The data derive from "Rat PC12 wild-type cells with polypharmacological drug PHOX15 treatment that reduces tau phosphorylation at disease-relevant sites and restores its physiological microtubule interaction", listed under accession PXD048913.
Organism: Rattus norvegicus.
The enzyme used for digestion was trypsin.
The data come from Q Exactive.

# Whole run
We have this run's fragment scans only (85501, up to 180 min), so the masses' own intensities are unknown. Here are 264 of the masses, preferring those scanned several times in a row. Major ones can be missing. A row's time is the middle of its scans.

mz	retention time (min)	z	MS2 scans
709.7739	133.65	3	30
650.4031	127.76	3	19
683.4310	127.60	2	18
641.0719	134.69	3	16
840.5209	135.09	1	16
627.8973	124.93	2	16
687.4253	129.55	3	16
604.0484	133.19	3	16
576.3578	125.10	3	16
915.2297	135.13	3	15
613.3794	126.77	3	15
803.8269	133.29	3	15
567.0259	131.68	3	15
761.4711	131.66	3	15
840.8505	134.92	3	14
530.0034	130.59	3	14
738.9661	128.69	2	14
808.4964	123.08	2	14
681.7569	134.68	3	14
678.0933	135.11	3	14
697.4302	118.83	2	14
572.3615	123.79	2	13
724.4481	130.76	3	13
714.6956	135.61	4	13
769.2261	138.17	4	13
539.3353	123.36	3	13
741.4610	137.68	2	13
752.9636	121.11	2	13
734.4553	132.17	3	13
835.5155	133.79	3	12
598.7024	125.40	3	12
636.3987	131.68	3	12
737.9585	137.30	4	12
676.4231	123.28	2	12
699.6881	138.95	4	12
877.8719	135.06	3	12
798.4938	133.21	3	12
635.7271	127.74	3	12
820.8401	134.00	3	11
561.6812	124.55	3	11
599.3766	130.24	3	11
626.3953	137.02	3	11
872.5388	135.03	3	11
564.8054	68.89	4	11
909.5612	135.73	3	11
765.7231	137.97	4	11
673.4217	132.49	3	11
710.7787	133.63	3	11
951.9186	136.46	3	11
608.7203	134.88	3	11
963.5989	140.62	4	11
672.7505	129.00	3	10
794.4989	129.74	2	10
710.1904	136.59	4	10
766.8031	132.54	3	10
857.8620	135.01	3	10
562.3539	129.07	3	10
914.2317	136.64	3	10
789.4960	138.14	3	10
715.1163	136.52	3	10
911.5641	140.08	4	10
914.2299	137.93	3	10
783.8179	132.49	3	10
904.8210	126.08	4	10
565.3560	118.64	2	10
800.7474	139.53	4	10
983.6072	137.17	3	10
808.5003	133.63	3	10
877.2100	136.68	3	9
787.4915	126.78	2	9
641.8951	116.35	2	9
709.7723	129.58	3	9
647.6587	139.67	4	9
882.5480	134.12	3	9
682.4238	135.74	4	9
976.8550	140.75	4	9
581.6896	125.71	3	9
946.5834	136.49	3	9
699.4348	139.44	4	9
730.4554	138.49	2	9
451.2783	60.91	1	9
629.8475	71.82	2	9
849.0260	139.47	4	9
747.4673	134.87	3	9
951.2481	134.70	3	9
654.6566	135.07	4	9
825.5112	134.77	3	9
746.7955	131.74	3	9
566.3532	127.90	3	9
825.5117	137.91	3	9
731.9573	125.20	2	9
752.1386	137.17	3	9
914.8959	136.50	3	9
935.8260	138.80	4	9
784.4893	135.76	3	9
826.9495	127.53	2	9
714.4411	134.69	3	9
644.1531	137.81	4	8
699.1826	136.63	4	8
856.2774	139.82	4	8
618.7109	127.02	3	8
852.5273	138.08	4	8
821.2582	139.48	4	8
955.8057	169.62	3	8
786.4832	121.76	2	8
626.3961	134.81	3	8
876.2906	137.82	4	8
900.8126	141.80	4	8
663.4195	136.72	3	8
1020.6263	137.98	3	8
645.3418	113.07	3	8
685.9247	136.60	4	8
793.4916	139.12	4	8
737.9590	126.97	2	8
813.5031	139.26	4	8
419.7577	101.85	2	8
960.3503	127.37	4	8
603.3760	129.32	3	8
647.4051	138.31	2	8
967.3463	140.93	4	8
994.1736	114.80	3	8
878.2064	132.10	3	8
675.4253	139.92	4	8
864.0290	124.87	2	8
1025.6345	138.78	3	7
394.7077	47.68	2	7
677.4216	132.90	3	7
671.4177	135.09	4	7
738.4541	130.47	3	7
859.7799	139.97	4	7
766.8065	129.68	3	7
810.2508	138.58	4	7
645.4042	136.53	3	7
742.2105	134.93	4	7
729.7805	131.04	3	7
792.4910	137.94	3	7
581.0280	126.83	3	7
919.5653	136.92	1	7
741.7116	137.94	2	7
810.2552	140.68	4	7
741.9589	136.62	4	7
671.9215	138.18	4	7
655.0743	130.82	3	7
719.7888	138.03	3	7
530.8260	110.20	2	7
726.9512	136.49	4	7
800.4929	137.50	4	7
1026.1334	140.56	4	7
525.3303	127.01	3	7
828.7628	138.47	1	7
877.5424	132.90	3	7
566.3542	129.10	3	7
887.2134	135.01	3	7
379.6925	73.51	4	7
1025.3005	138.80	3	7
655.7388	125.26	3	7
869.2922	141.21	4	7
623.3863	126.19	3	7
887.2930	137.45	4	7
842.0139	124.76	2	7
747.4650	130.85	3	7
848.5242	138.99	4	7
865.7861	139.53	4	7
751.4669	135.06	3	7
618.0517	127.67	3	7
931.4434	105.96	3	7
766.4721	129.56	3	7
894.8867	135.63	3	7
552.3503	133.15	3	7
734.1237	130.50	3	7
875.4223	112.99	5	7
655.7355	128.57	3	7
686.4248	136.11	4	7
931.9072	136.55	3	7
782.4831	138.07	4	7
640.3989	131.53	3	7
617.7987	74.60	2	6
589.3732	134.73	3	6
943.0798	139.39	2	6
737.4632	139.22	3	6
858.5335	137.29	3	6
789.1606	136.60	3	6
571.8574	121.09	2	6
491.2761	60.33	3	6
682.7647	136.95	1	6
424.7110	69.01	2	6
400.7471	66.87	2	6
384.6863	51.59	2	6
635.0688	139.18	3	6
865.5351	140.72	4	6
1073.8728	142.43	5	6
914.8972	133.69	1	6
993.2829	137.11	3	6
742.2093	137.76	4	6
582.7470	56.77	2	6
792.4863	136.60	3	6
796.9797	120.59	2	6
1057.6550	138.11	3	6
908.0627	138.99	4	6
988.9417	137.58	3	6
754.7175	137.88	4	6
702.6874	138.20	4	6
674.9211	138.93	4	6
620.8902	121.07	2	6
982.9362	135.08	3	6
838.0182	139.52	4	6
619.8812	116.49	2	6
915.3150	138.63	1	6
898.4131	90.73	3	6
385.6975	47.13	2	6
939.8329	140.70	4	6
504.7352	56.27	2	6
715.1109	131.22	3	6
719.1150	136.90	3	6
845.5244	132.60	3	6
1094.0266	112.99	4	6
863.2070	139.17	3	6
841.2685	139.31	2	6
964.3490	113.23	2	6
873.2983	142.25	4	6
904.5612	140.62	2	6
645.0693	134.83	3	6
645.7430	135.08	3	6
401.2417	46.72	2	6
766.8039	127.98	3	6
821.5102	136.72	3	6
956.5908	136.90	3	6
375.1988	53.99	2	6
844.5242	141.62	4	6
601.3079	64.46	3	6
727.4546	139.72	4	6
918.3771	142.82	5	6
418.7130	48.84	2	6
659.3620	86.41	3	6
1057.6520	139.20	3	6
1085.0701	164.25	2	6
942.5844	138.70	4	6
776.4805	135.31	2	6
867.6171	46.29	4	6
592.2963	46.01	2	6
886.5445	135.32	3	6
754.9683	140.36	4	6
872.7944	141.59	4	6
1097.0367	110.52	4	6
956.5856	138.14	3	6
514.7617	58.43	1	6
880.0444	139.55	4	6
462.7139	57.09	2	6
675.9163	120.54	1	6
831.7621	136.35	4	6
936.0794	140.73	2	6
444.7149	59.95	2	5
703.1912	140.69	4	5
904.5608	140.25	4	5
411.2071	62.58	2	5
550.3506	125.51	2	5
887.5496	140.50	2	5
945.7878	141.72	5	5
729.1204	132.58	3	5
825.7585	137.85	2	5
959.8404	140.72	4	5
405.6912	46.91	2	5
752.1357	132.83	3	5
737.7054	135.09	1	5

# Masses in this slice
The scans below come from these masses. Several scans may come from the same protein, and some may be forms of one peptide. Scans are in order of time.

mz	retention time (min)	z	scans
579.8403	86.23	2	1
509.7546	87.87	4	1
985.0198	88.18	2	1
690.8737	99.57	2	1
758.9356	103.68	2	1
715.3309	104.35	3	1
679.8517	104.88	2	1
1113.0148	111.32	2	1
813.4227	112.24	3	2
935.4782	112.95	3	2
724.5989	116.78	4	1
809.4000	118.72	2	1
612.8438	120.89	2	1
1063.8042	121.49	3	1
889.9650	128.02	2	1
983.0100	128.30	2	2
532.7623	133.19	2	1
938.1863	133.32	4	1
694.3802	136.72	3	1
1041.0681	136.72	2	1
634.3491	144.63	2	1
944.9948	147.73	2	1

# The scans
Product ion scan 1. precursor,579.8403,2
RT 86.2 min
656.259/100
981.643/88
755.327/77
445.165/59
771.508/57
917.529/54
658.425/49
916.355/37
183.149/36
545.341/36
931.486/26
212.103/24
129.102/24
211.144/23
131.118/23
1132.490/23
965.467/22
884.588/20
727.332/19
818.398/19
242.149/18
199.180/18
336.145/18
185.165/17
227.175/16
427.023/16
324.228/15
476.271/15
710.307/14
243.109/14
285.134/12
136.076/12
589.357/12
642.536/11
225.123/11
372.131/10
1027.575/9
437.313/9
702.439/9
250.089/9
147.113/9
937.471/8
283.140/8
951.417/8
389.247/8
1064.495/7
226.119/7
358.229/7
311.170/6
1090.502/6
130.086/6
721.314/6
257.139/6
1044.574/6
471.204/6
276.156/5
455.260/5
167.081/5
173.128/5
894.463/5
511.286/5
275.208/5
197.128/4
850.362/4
Fragment assignments: 129.102 [y1-H2O], 130.086 [y1-NH3], 147.113 [y1], 225.123 [b2-NH3], 242.149 [b2], 276.156 [y2], 311.170 [b3-H2O], 476.271 [y4], 589.357 [y5], 702.439 [y6], 917.529 [y8], 1027.575 [y9-H2O]
First choice: LQSQLLSIEK, probability 0.45 / LQSQLLSLEK, probability 0.45
The sequence fits with Ile and with Leu.
From: Dynamin-1 (Dnm1, P21575) (or a close relative)

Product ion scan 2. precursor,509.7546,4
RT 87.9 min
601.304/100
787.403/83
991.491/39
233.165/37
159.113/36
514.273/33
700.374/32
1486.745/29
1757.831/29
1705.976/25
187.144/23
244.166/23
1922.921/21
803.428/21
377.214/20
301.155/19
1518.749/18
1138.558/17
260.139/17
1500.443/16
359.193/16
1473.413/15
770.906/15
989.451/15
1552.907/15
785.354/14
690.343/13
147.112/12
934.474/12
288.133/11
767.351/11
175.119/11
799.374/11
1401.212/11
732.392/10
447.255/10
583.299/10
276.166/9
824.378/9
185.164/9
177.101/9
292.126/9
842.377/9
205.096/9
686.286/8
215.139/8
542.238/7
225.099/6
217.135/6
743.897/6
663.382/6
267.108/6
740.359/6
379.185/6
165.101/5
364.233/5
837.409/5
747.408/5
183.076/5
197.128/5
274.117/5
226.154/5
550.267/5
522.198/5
Fragment assignments: 175.119 [y1], 177.101 [internal FG-CO], 205.096 [internal FG], 225.099 [internal SH], 233.165 [a2], 267.108 [internal EH], 276.166 [y2], 301.155 [y5²⁺], 377.214 [y3], 514.273 [y4], 542.238 [internal FQEH], 583.299 [y5-H2O], 601.304 [y5], 700.374 [y6], 787.403 [y7], 799.374 [b7], 934.474 [y8], 991.491 [y9], 1138.558 [y10], 1518.749 [y14], 1757.831 [y16-H2O], 1922.921 [y17]
First choice: LFQEHGSVFGFSVSHTTR, probability 0.99
From: Guanylate kinase (Guk1, A6HEY0)

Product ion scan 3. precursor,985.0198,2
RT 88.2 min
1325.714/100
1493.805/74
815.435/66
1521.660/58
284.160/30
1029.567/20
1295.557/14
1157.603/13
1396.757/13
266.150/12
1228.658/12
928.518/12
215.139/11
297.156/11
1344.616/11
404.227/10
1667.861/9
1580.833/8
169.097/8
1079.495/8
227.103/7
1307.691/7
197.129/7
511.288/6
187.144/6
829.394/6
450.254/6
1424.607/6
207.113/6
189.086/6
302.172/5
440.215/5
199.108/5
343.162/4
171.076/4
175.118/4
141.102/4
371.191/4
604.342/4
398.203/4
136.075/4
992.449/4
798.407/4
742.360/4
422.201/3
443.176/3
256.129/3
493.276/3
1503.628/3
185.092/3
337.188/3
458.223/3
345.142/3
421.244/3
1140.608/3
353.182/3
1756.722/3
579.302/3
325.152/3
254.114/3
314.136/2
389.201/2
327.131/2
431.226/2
Fragment assignments: 141.102 [internal PA-CO], 169.097 [internal PA], 171.076 [b2-H2O], 175.118 [y1], 185.092 [internal SP], 189.086 [b2], 256.129 [internal SPA], 266.150 [internal PAP], 284.160 [b3-H2O], 297.156 [internal PAQ], 302.172 [b3], 337.188 [internal PAPA], 343.162 [internal SSPA], 353.182 [internal SPAP], 371.191 [b4-H2O], 389.201 [b4], 398.203 [internal PAQT], 404.227 [y3], 458.223 [b5-H2O], 511.288 [internal PAQTL], 604.342 [y5], 798.407 [y7-NH3], 815.435 [y7], 928.518 [y8], 1029.567 [y9], 1140.608 [y10-NH3], 1228.658 [y11], 1307.691 [y12-H2O], 1325.714 [y12], 1396.757 [y13], 1493.805 [y14], 1580.833 [y15], 1667.861 [y16]
First choice: STLSSPAPAQTLPNSITQR, probability 0.99
From: Treacher Collins Franceschetti syndrome 1, homolog (Predicted), isoform CRA_a (Tcof1_predicted, A6IXE0)
Looks chimeric with: ITSFPESESYSYETTTK (2+, m/z 985.45): 215.139 [b2], 450.254 [y4], 742.360 [y6], 829.394 [y7], 992.449 [y8], 1295.557 [y11], 1424.607 [y12], 1521.660 [y13]

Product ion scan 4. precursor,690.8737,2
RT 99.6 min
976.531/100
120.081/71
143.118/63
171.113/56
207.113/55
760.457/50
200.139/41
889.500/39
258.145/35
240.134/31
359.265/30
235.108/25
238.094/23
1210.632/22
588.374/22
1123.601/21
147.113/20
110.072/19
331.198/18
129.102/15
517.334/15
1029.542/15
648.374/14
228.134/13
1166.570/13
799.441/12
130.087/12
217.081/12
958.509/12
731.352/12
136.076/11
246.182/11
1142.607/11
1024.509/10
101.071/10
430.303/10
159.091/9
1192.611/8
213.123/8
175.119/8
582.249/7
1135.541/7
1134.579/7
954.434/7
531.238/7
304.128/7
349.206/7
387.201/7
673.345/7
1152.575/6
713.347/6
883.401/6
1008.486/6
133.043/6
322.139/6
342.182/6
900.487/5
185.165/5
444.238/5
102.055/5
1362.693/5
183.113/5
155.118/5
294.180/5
Fragment assignments: 102.055 [Imm-E], 120.081 [Imm-F], 129.102 [y1-H2O], 130.087 [y1-NH3], 143.118 [a2], 147.113 [y1], 171.113 [b2], 207.113 [internal SF-CO], 217.081 [internal SE], 235.108 [internal SF], 240.134 [b3-H2O], 246.182 [y2], 258.145 [b3], 304.128 [internal SFS-H2O], 322.139 [internal SFS], 359.265 [y3], 387.201 [b4-H2O], 430.303 [y4], 517.334 [y5], 588.374 [y6], 760.457 [y8], 889.500 [y9], 976.531 [y10], 1123.601 [y11], 1210.632 [y12]
First choice: GLSFSEATASALVK, probability 0.99
From: Gamma-adducin (Add3, Q62847)

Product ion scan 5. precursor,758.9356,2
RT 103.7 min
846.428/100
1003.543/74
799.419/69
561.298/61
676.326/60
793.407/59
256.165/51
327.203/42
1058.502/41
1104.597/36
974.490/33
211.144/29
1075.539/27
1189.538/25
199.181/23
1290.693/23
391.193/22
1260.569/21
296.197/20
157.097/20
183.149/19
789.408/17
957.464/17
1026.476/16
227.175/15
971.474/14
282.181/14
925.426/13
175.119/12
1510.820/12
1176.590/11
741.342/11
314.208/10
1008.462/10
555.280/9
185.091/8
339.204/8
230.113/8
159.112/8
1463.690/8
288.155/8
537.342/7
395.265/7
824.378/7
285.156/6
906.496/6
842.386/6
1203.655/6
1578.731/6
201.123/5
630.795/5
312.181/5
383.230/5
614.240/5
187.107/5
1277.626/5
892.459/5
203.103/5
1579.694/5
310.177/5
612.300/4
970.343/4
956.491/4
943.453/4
Fragment assignments: 199.181 [a2], 227.175 [b2], 288.155 [internal SVT], 296.197 [b3-H2O], 314.208 [b3], 395.265 [b4-H2O], 793.407 [y7], 906.496 [y8], 1003.543 [y9], 1104.597 [y10], 1203.655 [y11], 1290.693 [y12]
First choice: LLSVTPIPEGYSIK, probability 0.90
From: Adipose-secreted signaling protein (Adissp, Q4KM45)

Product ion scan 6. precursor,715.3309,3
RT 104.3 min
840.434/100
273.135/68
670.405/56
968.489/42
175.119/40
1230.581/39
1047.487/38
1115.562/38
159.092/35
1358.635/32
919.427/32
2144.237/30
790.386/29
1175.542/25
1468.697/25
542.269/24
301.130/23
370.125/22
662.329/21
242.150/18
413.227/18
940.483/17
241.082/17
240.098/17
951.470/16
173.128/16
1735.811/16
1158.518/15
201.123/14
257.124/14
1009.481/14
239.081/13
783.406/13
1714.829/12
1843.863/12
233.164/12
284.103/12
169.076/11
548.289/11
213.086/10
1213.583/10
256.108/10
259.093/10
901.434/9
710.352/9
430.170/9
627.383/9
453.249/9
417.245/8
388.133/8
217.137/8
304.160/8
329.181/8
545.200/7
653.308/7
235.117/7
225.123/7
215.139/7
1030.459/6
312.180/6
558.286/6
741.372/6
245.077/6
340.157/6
Fragment assignments: 159.092 [Imm-W], 175.119 [y1], 242.150 [internal LQ], 245.077 [internal ED], 257.124 [internal QQ], 273.135 [a2], 284.103 [b2-NH3], 301.130 [b2], 312.180 [y2], 413.227 [y3], 430.170 [b3], 542.269 [y4], 545.200 [b4], 558.286 [y9²⁺], 653.308 [y5-NH3], 783.406 [y6], 840.434 [y7], 951.470 [y8-NH3], 968.489 [y8], 1115.562 [y9], 1230.581 [y10], 1358.635 [y11], 1468.697 [y12-H2O], 1714.829 [y14], 1843.863 [y15]
First choice: NWEDLQQDFQGIQETHR, probability 0.99
From: Transmembrane protein 120A (Tmem120a, Q5HZE2)

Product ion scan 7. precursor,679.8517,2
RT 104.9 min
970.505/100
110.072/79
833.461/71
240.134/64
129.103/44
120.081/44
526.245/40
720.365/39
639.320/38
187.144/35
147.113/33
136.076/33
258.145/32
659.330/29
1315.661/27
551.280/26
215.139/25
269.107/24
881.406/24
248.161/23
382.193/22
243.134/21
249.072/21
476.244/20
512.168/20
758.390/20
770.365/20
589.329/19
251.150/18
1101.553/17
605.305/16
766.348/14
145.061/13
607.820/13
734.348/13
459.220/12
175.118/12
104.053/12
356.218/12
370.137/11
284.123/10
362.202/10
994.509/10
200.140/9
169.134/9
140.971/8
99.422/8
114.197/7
Fragment assignments: 104.053 [Imm-M], 110.072 [Imm-H], 129.103 [y1-H2O], 145.061 [b1], 147.113 [y1], 240.134 [b2-H2O], 248.161 [y2], 251.150 [internal HL], 258.145 [b2], 269.107 [internal MH], 362.202 [y3], 382.193 [internal IMH], 459.220 [y4-NH3], 476.244 [y4], 526.245 [b4], 551.280 [y9²⁺], 589.329 [y5], 607.820 [y10²⁺], 639.320 [b5], 720.365 [y6], 770.365 [b6], 833.461 [y7], 970.505 [y8], 1101.553 [y9]
First choice: (carb)-TIMHLMINNTK, probability 0.90
From: Dynamin-1 (Dnm1, P21575) (or a close relative)

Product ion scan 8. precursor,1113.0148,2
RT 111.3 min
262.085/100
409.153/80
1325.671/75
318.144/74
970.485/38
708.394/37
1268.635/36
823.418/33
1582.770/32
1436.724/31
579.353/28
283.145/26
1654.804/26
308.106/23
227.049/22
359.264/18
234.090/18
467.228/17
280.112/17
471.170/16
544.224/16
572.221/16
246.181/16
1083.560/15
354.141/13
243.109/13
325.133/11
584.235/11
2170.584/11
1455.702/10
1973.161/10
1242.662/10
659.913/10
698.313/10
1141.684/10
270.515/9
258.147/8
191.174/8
Fragment assignments: 234.090 [a2], 243.109 [internal QGG], 246.181 [y2], 262.085 [b2], 280.112 [internal C(cam)F-CO], 308.106 [internal C(cam)F], 359.264 [y3], 409.153 [b3], 471.170 [internal C(cam)FY], 544.224 [a4], 572.221 [b4], 579.353 [y5], 708.394 [y6], 823.418 [y7], 970.485 [y8], 1083.560 [y9], 1325.671 [y12], 1582.770 [y14]
First choice: TC(cam)FYAEQGGQIFDEGYLVK, probability 0.99
From: Alanine--tRNA ligase, cytoplasmic (Aars1, P50475)

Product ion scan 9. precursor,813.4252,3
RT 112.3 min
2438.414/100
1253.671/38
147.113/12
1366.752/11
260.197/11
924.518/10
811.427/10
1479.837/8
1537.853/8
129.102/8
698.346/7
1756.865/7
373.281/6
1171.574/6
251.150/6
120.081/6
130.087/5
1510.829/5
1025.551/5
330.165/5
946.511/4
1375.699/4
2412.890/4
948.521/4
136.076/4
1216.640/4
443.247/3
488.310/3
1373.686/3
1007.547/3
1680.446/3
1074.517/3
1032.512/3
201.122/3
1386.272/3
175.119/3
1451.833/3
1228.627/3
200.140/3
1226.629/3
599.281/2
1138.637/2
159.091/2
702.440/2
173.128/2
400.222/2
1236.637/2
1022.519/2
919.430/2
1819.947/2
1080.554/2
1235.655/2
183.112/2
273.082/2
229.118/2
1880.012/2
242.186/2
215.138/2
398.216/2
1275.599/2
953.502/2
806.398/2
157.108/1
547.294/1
Fragment assignments: 136.076 [Imm-Y], 157.108 [y1-H2O], 175.119 [y1], 330.165 [b3], 953.502 [b8], 1022.519 [b9-H2O], 1074.517 [y9], 1171.574 [y10]
First choice: TDLHPIYISVQPPSMDVLEQR, probability 0.70 / DTLSIHYLM(ox)LPHVREELIDK, probability 0.10
More than one sequence is compatible with the scan.
From: Guanylate kinase (Guk1, A6HEY0), if the peptide is right
Looks chimeric with: RESPEVLLTLDILK (2+, m/z 813.48): 147.113 [y1], 260.197 [y2], 373.281 [y3], 488.310 [y4], 599.281 [b5], 698.346 [b6], 702.440 [y6], 811.427 [b7], 924.518 [b8], 1138.637 [b10], 1253.671 [b11], 1366.752 [b12], 1479.837 [b13]

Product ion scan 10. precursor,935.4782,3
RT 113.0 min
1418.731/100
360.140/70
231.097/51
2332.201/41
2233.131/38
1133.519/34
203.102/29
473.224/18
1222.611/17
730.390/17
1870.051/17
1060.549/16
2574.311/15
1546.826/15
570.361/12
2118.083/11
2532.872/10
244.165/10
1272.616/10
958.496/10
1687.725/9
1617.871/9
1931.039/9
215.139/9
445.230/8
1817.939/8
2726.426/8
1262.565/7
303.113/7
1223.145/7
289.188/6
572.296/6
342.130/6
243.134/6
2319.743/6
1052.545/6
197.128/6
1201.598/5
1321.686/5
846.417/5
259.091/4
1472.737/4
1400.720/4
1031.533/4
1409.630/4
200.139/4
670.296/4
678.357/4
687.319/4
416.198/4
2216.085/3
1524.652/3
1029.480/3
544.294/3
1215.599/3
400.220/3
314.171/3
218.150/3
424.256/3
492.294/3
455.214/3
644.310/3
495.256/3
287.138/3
Fragment assignments: 197.128 [internal PV], 200.139 [y2-H2O], 203.102 [a2], 215.139 [internal TL], 218.150 [y2], 231.097 [b2], 243.134 [internal EI], 259.091 [internal EE], 289.188 [y3], 303.113 [internal NGM], 314.171 [internal IEA], 342.130 [b3-H2O], 360.140 [b3], 400.220 [internal EAAK], 416.198 [internal NGMI], 424.256 [internal PLAAA], 445.230 [a4], 455.214 [b4-H2O], 473.224 [b4], 544.294 [a5], 570.361 [y6], 572.296 [b5], 730.390 [y7], 958.496 [y9], 1031.533 [y19²⁺], 1222.611 [y11], 1223.145 [y23²⁺], 1321.686 [y12], 1400.720 [y13-H2O], 1418.731 [y13], 1546.826 [y14], 1617.871 [y15], 1817.939 [y17], 1931.039 [y18], 2216.085 [y21-NH3], 2233.131 [y21], 2332.201 [y22], 2574.311 [y24]
First choice: TEEIVNGMIEAAKPVYTLDC(cam)PLAAAK, probability 0.99
From: Alanine--tRNA ligase, cytoplasmic (Aars1, P50475)

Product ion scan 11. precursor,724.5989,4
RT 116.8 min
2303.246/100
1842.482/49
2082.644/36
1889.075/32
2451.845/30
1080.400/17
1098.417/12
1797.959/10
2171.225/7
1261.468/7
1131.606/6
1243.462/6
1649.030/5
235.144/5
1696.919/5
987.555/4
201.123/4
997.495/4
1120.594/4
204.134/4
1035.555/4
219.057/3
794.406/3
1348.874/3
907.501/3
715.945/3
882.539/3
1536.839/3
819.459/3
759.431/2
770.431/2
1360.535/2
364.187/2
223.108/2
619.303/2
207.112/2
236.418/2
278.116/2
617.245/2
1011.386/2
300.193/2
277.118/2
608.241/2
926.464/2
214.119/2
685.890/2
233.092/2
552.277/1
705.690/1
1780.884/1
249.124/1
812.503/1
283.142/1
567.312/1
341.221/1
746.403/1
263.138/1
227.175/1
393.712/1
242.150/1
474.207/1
Fragment assignments: 278.116 [b2], 685.890 [y12-H2O²⁺], 759.431 [y13-H2O²⁺], 882.539 [y8-NH3], 1011.386 [b9], 1080.400 [b10-H2O], 1098.417 [b10], 1243.462 [b11-H2O], 1261.468 [b11], 1360.535 [b12], 1797.959 [y15]
First choice: YNYHSDSSGSYVFEC(cam)TVATVLALRR, probability 0.60
From: Alanine--tRNA ligase, cytoplasmic (Aars1, P50475), if the peptide is right

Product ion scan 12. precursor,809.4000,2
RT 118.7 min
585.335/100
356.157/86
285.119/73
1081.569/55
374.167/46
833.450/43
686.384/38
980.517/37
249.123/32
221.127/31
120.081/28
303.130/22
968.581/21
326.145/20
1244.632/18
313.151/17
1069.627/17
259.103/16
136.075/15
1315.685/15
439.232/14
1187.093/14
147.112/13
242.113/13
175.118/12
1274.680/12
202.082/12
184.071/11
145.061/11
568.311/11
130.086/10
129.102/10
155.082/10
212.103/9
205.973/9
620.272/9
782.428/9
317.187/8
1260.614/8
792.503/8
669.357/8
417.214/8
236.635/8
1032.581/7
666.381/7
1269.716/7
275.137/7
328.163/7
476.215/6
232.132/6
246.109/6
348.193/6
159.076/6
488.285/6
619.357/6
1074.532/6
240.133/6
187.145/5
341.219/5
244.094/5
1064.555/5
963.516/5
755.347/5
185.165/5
Fragment assignments: 129.102 [y1-H2O], 130.086 [y1-NH3], 147.112 [y1], 159.076 [b2], 184.071 [internal GSG-H2O], 202.082 [internal GSG], 244.094 [internal GAD], 246.109 [b3], 275.137 [a4], 285.119 [b4-H2O], 303.130 [b4], 356.157 [b5-H2O], 374.167 [b5], 1244.632 [y12], 1315.685 [y13]
First choice: TGSGADGLSEPEGISLK, probability 0.90
From: Nucleolar protein 4-like (Nol4l, A0ABK0LMK3)

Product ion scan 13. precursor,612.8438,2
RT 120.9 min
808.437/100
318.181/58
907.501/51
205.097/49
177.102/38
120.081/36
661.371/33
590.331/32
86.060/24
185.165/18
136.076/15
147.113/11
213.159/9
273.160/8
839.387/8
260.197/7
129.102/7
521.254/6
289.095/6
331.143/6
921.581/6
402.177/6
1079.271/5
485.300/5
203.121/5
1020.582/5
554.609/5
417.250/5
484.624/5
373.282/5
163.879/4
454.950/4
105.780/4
Fragment assignments: 120.081 [Imm-F], 129.102 [y1-H2O], 147.113 [y1], 177.102 [a2], 185.165 [internal LV-CO], 205.097 [b2], 213.159 [internal LV], 260.197 [y2], 289.095 [internal AGC(cam)], 318.181 [b3], 331.143 [internal GC(cam)L], 373.282 [y3], 402.177 [internal AGC(cam)L], 417.250 [b4], 590.331 [y5], 661.371 [y6], 808.437 [y7], 907.501 [y8], 1020.582 [y9]
First choice: GFLVFAGC(cam)LLK, probability 0.99
From: D-beta-hydroxybutyrate dehydrogenase, mitochondrial (Bdh1, P29147)

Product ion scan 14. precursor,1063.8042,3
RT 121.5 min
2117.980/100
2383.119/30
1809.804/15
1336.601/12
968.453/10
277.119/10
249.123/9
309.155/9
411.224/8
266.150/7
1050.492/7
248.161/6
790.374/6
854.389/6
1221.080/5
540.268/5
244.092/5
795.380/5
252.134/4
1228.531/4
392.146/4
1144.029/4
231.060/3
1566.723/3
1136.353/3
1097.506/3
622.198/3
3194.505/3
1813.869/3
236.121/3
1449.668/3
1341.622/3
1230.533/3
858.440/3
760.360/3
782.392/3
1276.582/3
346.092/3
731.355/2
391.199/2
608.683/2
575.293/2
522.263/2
Fragment assignments: 231.060 [internal DD], 244.092 [internal DQ], 248.161 [y2], 249.123 [a2], 252.134 [internal GPP], 266.150 [internal PPA], 277.119 [b2], 309.155 [internal PPN], 392.146 [b3], 411.224 [y3], 522.263 [y4-H2O], 540.268 [y4], 622.198 [b5], 782.392 [y6], 968.453 [y8], 1050.492 [y18-H2O²⁺], 1097.506 [y9], 1228.531 [y10], 1341.622 [y11], 1809.804 [y15], 2117.980 [y18], 2383.119 [y21]
First choice: FEDDDQGPPAPPNPFSHLMEGELEEYTK, probability 0.99
From: Gamma-adducin (Add3, Q62847)

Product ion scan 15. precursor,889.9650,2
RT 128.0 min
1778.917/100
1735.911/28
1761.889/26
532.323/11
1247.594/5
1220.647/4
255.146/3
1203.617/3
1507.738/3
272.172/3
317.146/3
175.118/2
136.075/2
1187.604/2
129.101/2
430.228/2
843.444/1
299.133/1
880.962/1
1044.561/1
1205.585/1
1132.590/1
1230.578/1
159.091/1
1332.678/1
Fragment assignments: 175.118 [y1], 255.146 [y2-NH3], 272.172 [y2], 299.133 [b3-H2O], 317.146 [b3], 430.228 [b4], 532.323 [y4], 843.444 [y7-NH3], 880.962 [p-H2O²⁺], 1203.617 [y10-NH3], 1220.647 [y10], 1230.578 [b11-NH3], 1247.594 [b11], 1332.678 [y11-NH3], 1507.738 [b13], 1778.917 [p]
First choice: (carb)-SSVLENFVGRDFLPR, probability 0.85
From: Dynamin-1 (Dnm1, P21575) (or a close relative)

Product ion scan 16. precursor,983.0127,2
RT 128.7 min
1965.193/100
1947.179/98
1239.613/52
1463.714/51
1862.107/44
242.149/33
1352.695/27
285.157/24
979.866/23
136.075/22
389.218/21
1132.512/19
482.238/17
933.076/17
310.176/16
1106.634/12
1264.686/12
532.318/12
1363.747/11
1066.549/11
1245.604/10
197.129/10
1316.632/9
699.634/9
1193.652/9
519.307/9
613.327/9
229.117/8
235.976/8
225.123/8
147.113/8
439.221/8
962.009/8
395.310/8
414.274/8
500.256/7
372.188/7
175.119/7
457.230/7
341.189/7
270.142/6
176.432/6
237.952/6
Fragment assignments: 136.075 [Imm-Y], 147.113 [y1], 285.157 [b2], 310.176 [y2], 372.188 [b3], 439.221 [y3], 482.238 [b4-H2O], 613.327 [b5], 1239.613 [y10], 1352.695 [y11]
First choice: (carb)-LQSQLLSIEKEVDEYK, probability 0.75
From: Dynamin-1 (Dnm1, P21575), if the peptide is right

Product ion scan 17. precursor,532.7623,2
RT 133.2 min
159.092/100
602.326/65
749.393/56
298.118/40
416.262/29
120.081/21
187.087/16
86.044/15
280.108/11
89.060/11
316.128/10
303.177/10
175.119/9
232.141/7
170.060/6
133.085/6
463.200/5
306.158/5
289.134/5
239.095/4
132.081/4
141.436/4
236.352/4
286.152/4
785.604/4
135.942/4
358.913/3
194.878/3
Fragment assignments: 120.081 [Imm-F], 159.092 [Imm-W], 175.119 [y1], 232.141 [y2], 286.152 [y3-NH3], 298.118 [b2-H2O], 303.177 [y3], 316.128 [b2], 416.262 [y4], 463.200 [b3], 602.326 [y6], 749.393 [y7]
First choice: (ac)-SWFADLAGR, probability 0.99
From: Golgin subfamily A member 5 (Golga5, Q3ZU82)

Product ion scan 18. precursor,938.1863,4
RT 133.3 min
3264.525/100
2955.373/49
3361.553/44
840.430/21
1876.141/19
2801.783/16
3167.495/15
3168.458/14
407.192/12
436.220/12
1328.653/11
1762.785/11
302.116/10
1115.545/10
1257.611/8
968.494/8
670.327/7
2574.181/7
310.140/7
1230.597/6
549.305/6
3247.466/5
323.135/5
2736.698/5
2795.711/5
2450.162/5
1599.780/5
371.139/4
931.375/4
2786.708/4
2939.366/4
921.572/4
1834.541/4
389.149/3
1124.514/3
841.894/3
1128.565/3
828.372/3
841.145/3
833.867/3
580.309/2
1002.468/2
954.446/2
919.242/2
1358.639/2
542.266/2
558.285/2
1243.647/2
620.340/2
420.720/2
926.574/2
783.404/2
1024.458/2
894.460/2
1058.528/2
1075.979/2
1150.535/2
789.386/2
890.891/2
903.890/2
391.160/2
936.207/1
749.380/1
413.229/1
Relative to scan 6, the neutral mass is about 1605.75 Da heavier. Recurring here: that scan's y4, y6, y7, y8, y9, y9²⁺, y10 and y11.
Fragment assignments: 302.116 [b2], 310.140 [internal PPD], 371.139 [b3-H2O], 389.149 [b3], 391.160 [internal QDF], 407.192 [internal PPPD], 413.229 [y3], 420.720 [y7²⁺], 542.266 [y4], 558.285 [y9²⁺], 670.327 [y5], 783.404 [y6], 840.430 [y7], 841.145 [y28⁴⁺], 968.494 [y8], 1075.979 [b18²⁺], 1115.545 [y9], 1150.535 [y18²⁺], 1230.597 [y10], 1358.639 [y11], 1599.780 [y13], 2955.373 [y24], 3167.495 [y26], 3247.466 [y27-NH3], 3264.525 [y27], 3361.553 [y28]
First choice: (ac)-MQSPPPDPLGDC(cam)LRNWEDLQQDFQGIQETHR, probability 0.99
From: Transmembrane protein 120A (Tmem120a, Q5HZE2)

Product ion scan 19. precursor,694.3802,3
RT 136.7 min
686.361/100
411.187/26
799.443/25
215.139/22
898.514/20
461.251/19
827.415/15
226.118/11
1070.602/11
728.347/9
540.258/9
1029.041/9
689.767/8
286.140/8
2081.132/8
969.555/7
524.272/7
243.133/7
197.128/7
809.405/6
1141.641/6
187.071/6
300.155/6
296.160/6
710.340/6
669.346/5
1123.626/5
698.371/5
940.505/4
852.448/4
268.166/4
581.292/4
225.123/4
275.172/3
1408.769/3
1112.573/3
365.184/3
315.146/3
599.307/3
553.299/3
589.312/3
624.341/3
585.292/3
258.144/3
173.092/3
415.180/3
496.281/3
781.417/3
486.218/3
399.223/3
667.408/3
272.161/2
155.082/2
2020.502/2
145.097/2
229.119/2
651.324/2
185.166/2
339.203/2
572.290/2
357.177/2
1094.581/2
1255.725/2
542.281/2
Fragment assignments: 145.097 [internal AT-CO], 155.082 [internal AT-H2O], 173.092 [internal AT], 187.071 [internal AD], 215.139 [a2], 225.123 [b2-H2O], 226.118 [internal PQ], 229.119 [internal DL], 243.133 [b2], 258.144 [y2-NH3], 272.161 [internal TAV], 275.172 [y2], 286.140 [internal DLG], 296.160 [b3-H2O], 300.155 [internal IAD], 315.146 [internal QW], 339.203 [internal IPQ], 357.177 [internal ADLG], 399.223 [internal LGEV], 411.187 [b4-H2O], 415.180 [internal DLGE], 461.251 [y3], 524.272 [b5-H2O], 540.258 [internal PQWQ], 542.281 [b5], 572.290 [y4-NH3], 581.292 [b6-H2O], 589.312 [y4], 599.307 [b6], 669.346 [y5-NH3], 686.361 [y5], 710.340 [b7-H2O], 728.347 [b7], 799.443 [y6], 809.405 [b8-H2O], 827.415 [b8], 898.514 [y7], 940.505 [b9], 969.555 [y8], 1070.602 [y9], 1094.581 [b11-H2O], 1112.573 [b11], 1123.626 [y10-H2O], 1141.641 [y10], 2081.132 [p]
First choice: EIADLGEVLATAVIPQWQK, probability 0.99
From: Alanine--tRNA ligase, cytoplasmic (Aars1, P50475)

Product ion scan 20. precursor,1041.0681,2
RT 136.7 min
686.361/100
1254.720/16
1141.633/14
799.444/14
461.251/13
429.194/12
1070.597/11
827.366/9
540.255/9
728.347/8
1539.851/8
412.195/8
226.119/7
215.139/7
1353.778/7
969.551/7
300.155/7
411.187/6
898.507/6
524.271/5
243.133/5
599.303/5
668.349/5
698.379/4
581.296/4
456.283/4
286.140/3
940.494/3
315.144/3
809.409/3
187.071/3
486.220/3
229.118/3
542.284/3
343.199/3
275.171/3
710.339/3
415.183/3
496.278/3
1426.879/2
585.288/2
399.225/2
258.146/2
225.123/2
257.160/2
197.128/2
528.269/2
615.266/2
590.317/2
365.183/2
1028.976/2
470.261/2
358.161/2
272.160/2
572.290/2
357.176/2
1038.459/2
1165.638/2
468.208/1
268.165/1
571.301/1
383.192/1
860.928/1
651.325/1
The same neutral mass as scan 19, in a different charge state and at about the same time. Shared peaks include scan 19's y2, y3, y5, y6, y7, y8, y9 and y10.
Fragment assignments: 187.071 [internal AD], 215.139 [a2], 225.123 [b2-H2O], 226.119 [internal PQ], 229.118 [internal DL], 243.133 [b2], 257.160 [y2-H2O], 258.146 [y2-NH3], 272.160 [internal TAV], 275.171 [y2], 286.140 [internal DLG], 300.155 [internal IAD], 315.144 [internal QW], 343.199 [internal ATAV], 357.176 [internal ADLG], 399.225 [internal LGEV], 411.187 [b4-H2O], 412.195 [internal PQW], 415.183 [internal DLGE], 429.194 [b4], 461.251 [y3], 524.271 [b5-H2O], 540.255 [internal PQWQ], 542.284 [b5], 571.301 [y4-H2O], 581.296 [b6-H2O], 599.303 [b6], 686.361 [y5], 710.339 [b7-H2O], 728.347 [b7], 799.444 [y6], 809.409 [b8-H2O], 898.507 [y7], 940.494 [b9], 969.551 [y8], 1070.597 [y9], 1141.633 [y10], 1254.720 [y11], 1353.778 [y12], 1539.851 [y14]
First choice: EIADLGEVLATAVIPQWQK, probability 0.99
From: Alanine--tRNA ligase, cytoplasmic (Aars1, P50475)

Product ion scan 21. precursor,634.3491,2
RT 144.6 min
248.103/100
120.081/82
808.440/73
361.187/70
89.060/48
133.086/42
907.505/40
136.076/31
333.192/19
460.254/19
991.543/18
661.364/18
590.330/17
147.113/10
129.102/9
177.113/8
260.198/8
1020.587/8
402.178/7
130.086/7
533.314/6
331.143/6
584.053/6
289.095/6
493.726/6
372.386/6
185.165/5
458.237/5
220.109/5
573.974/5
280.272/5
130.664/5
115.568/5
Against scan 13, this peptide measures about 43.01 Da heavier. The peaks in common include that scan's y1, y2, y5, y6, y7, y8 and y9. Shifted by that mass: scan 13's b2 to 248.103, b3 to 361.187, b4 to 460.254.
Fragment assignments: 120.081 [Imm-F], 129.102 [y1-H2O], 130.086 [y1-NH3], 147.113 [y1], 220.109 [a2], 248.103 [b2], 260.198 [y2], 289.095 [internal AGC(cam)], 331.143 [internal GC(cam)L], 333.192 [a3], 361.187 [b3], 402.178 [internal AGC(cam)L], 460.254 [b4], 533.314 [y4], 590.330 [y5], 661.364 [y6], 808.440 [y7], 907.505 [y8], 1020.587 [y9]
First choice: (carb)-GFLVFAGC(cam)LLK, probability 0.85
From: D-beta-hydroxybutyrate dehydrogenase, mitochondrial (Bdh1, P29147)

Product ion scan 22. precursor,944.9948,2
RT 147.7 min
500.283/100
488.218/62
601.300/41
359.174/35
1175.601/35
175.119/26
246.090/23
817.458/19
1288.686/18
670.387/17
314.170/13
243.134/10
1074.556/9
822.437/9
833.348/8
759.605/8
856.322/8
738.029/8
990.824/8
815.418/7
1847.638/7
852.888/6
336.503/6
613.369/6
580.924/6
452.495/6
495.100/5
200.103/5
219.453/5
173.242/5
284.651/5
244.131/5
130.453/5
Fragment assignments: 175.119 [y1], 243.134 [internal LE], 246.090 [b2], 314.170 [internal ALE], 359.174 [b3], 488.218 [b4], 500.283 [y4], 601.300 [b5], 613.369 [y5], 670.387 [y6], 817.458 [y7], 1074.556 [y9], 1175.601 [y10], 1288.686 [y11]
First choice: (carb)-MALELLTQEFGIPVER, probability 0.90
From: Alanine--tRNA ligase, cytoplasmic (Aars1, P50475)

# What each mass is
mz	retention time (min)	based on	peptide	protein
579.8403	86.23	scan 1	LQSQLLSIEK (I or L uncertain)	Dnm1 (or a close relative)
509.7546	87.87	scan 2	LFQEHGSVFGFSVSHTTR	Guk1
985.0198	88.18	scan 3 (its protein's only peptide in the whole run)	STLSSPAPAQTLPNSITQR	Treacher Collins Franceschetti syndrome 1, homolog (Predicted), isoform CRA_a (A6IXE0) (rests on one peptide)
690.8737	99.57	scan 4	GLSFSEATASALVK	Add3
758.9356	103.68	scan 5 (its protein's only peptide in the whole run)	LLSVTPIPEGYSIK	Adissp (rests on one peptide)
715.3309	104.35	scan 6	NWEDLQQDFQGIQETHR	Tmem120a
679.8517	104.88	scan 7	(carb)-TIMHLMINNTK	Dnm1 (or a close relative)
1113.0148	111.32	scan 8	TC(cam)FYAEQGGQIFDEGYLVK	Aars1
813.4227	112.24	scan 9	TDLHPIYISVQPPSMDVLEQR (uncertain)	Guk1, if the peptide is right
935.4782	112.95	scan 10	TEEIVNGMIEAAKPVYTLDC(cam)PLAAAK	Aars1
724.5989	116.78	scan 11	YNYHSDSSGSYVFEC(cam)TVATVLALRR (uncertain)	Aars1, if the peptide is right
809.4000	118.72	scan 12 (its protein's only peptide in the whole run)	TGSGADGLSEPEGISLK	Nol4l (rests on one peptide)
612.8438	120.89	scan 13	GFLVFAGC(cam)LLK	Bdh1
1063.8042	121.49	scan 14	FEDDDQGPPAPPNPFSHLMEGELEEYTK	Add3
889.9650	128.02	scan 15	(carb)-SSVLENFVGRDFLPR	Dnm1 (or a close relative)
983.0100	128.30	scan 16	(carb)-LQSQLLSIEKEVDEYK (uncertain)	Dnm1, if the peptide is right
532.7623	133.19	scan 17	(ac)-SWFADLAGR	Golga5
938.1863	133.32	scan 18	(ac)-MQSPPPDPLGDC(cam)LRNWEDLQQDFQGIQETHR	Tmem120a
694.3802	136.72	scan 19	EIADLGEVLATAVIPQWQK	Aars1
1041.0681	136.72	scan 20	EIADLGEVLATAVIPQWQK	Aars1
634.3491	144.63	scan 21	(carb)-GFLVFAGC(cam)LLK	Bdh1
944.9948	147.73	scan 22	(carb)-MALELLTQEFGIPVER	Aars1

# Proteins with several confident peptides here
- Scans 1, 7 and 15: 3 peptides of Dynamin-1 (Dnm1, P21575). These scans cover residues 45-59, 300-309 and 684-694 of its 864 residues. Each could also come from a close relative. Scan 16 may belong here too.
- Scans 4 and 14: 2 peptides of Gamma-adducin (Add3, Q62847). These scans cover residues 178-191 and 540-567 of its 705 residues.
- Scans 6 and 18: 2 peptides of Transmembrane protein 120A (Tmem120a, Q5HZE2). These scans cover residues 1-31 of its 343 residues.
- Scans 8, 10, 19, 20 and 22: 4 peptides of Alanine--tRNA ligase, cytoplasmic (Aars1, P50475). These scans cover residues 117-132, 532-550, 652-677 and 794-812 of its 968 residues. Scan 11 may belong here too.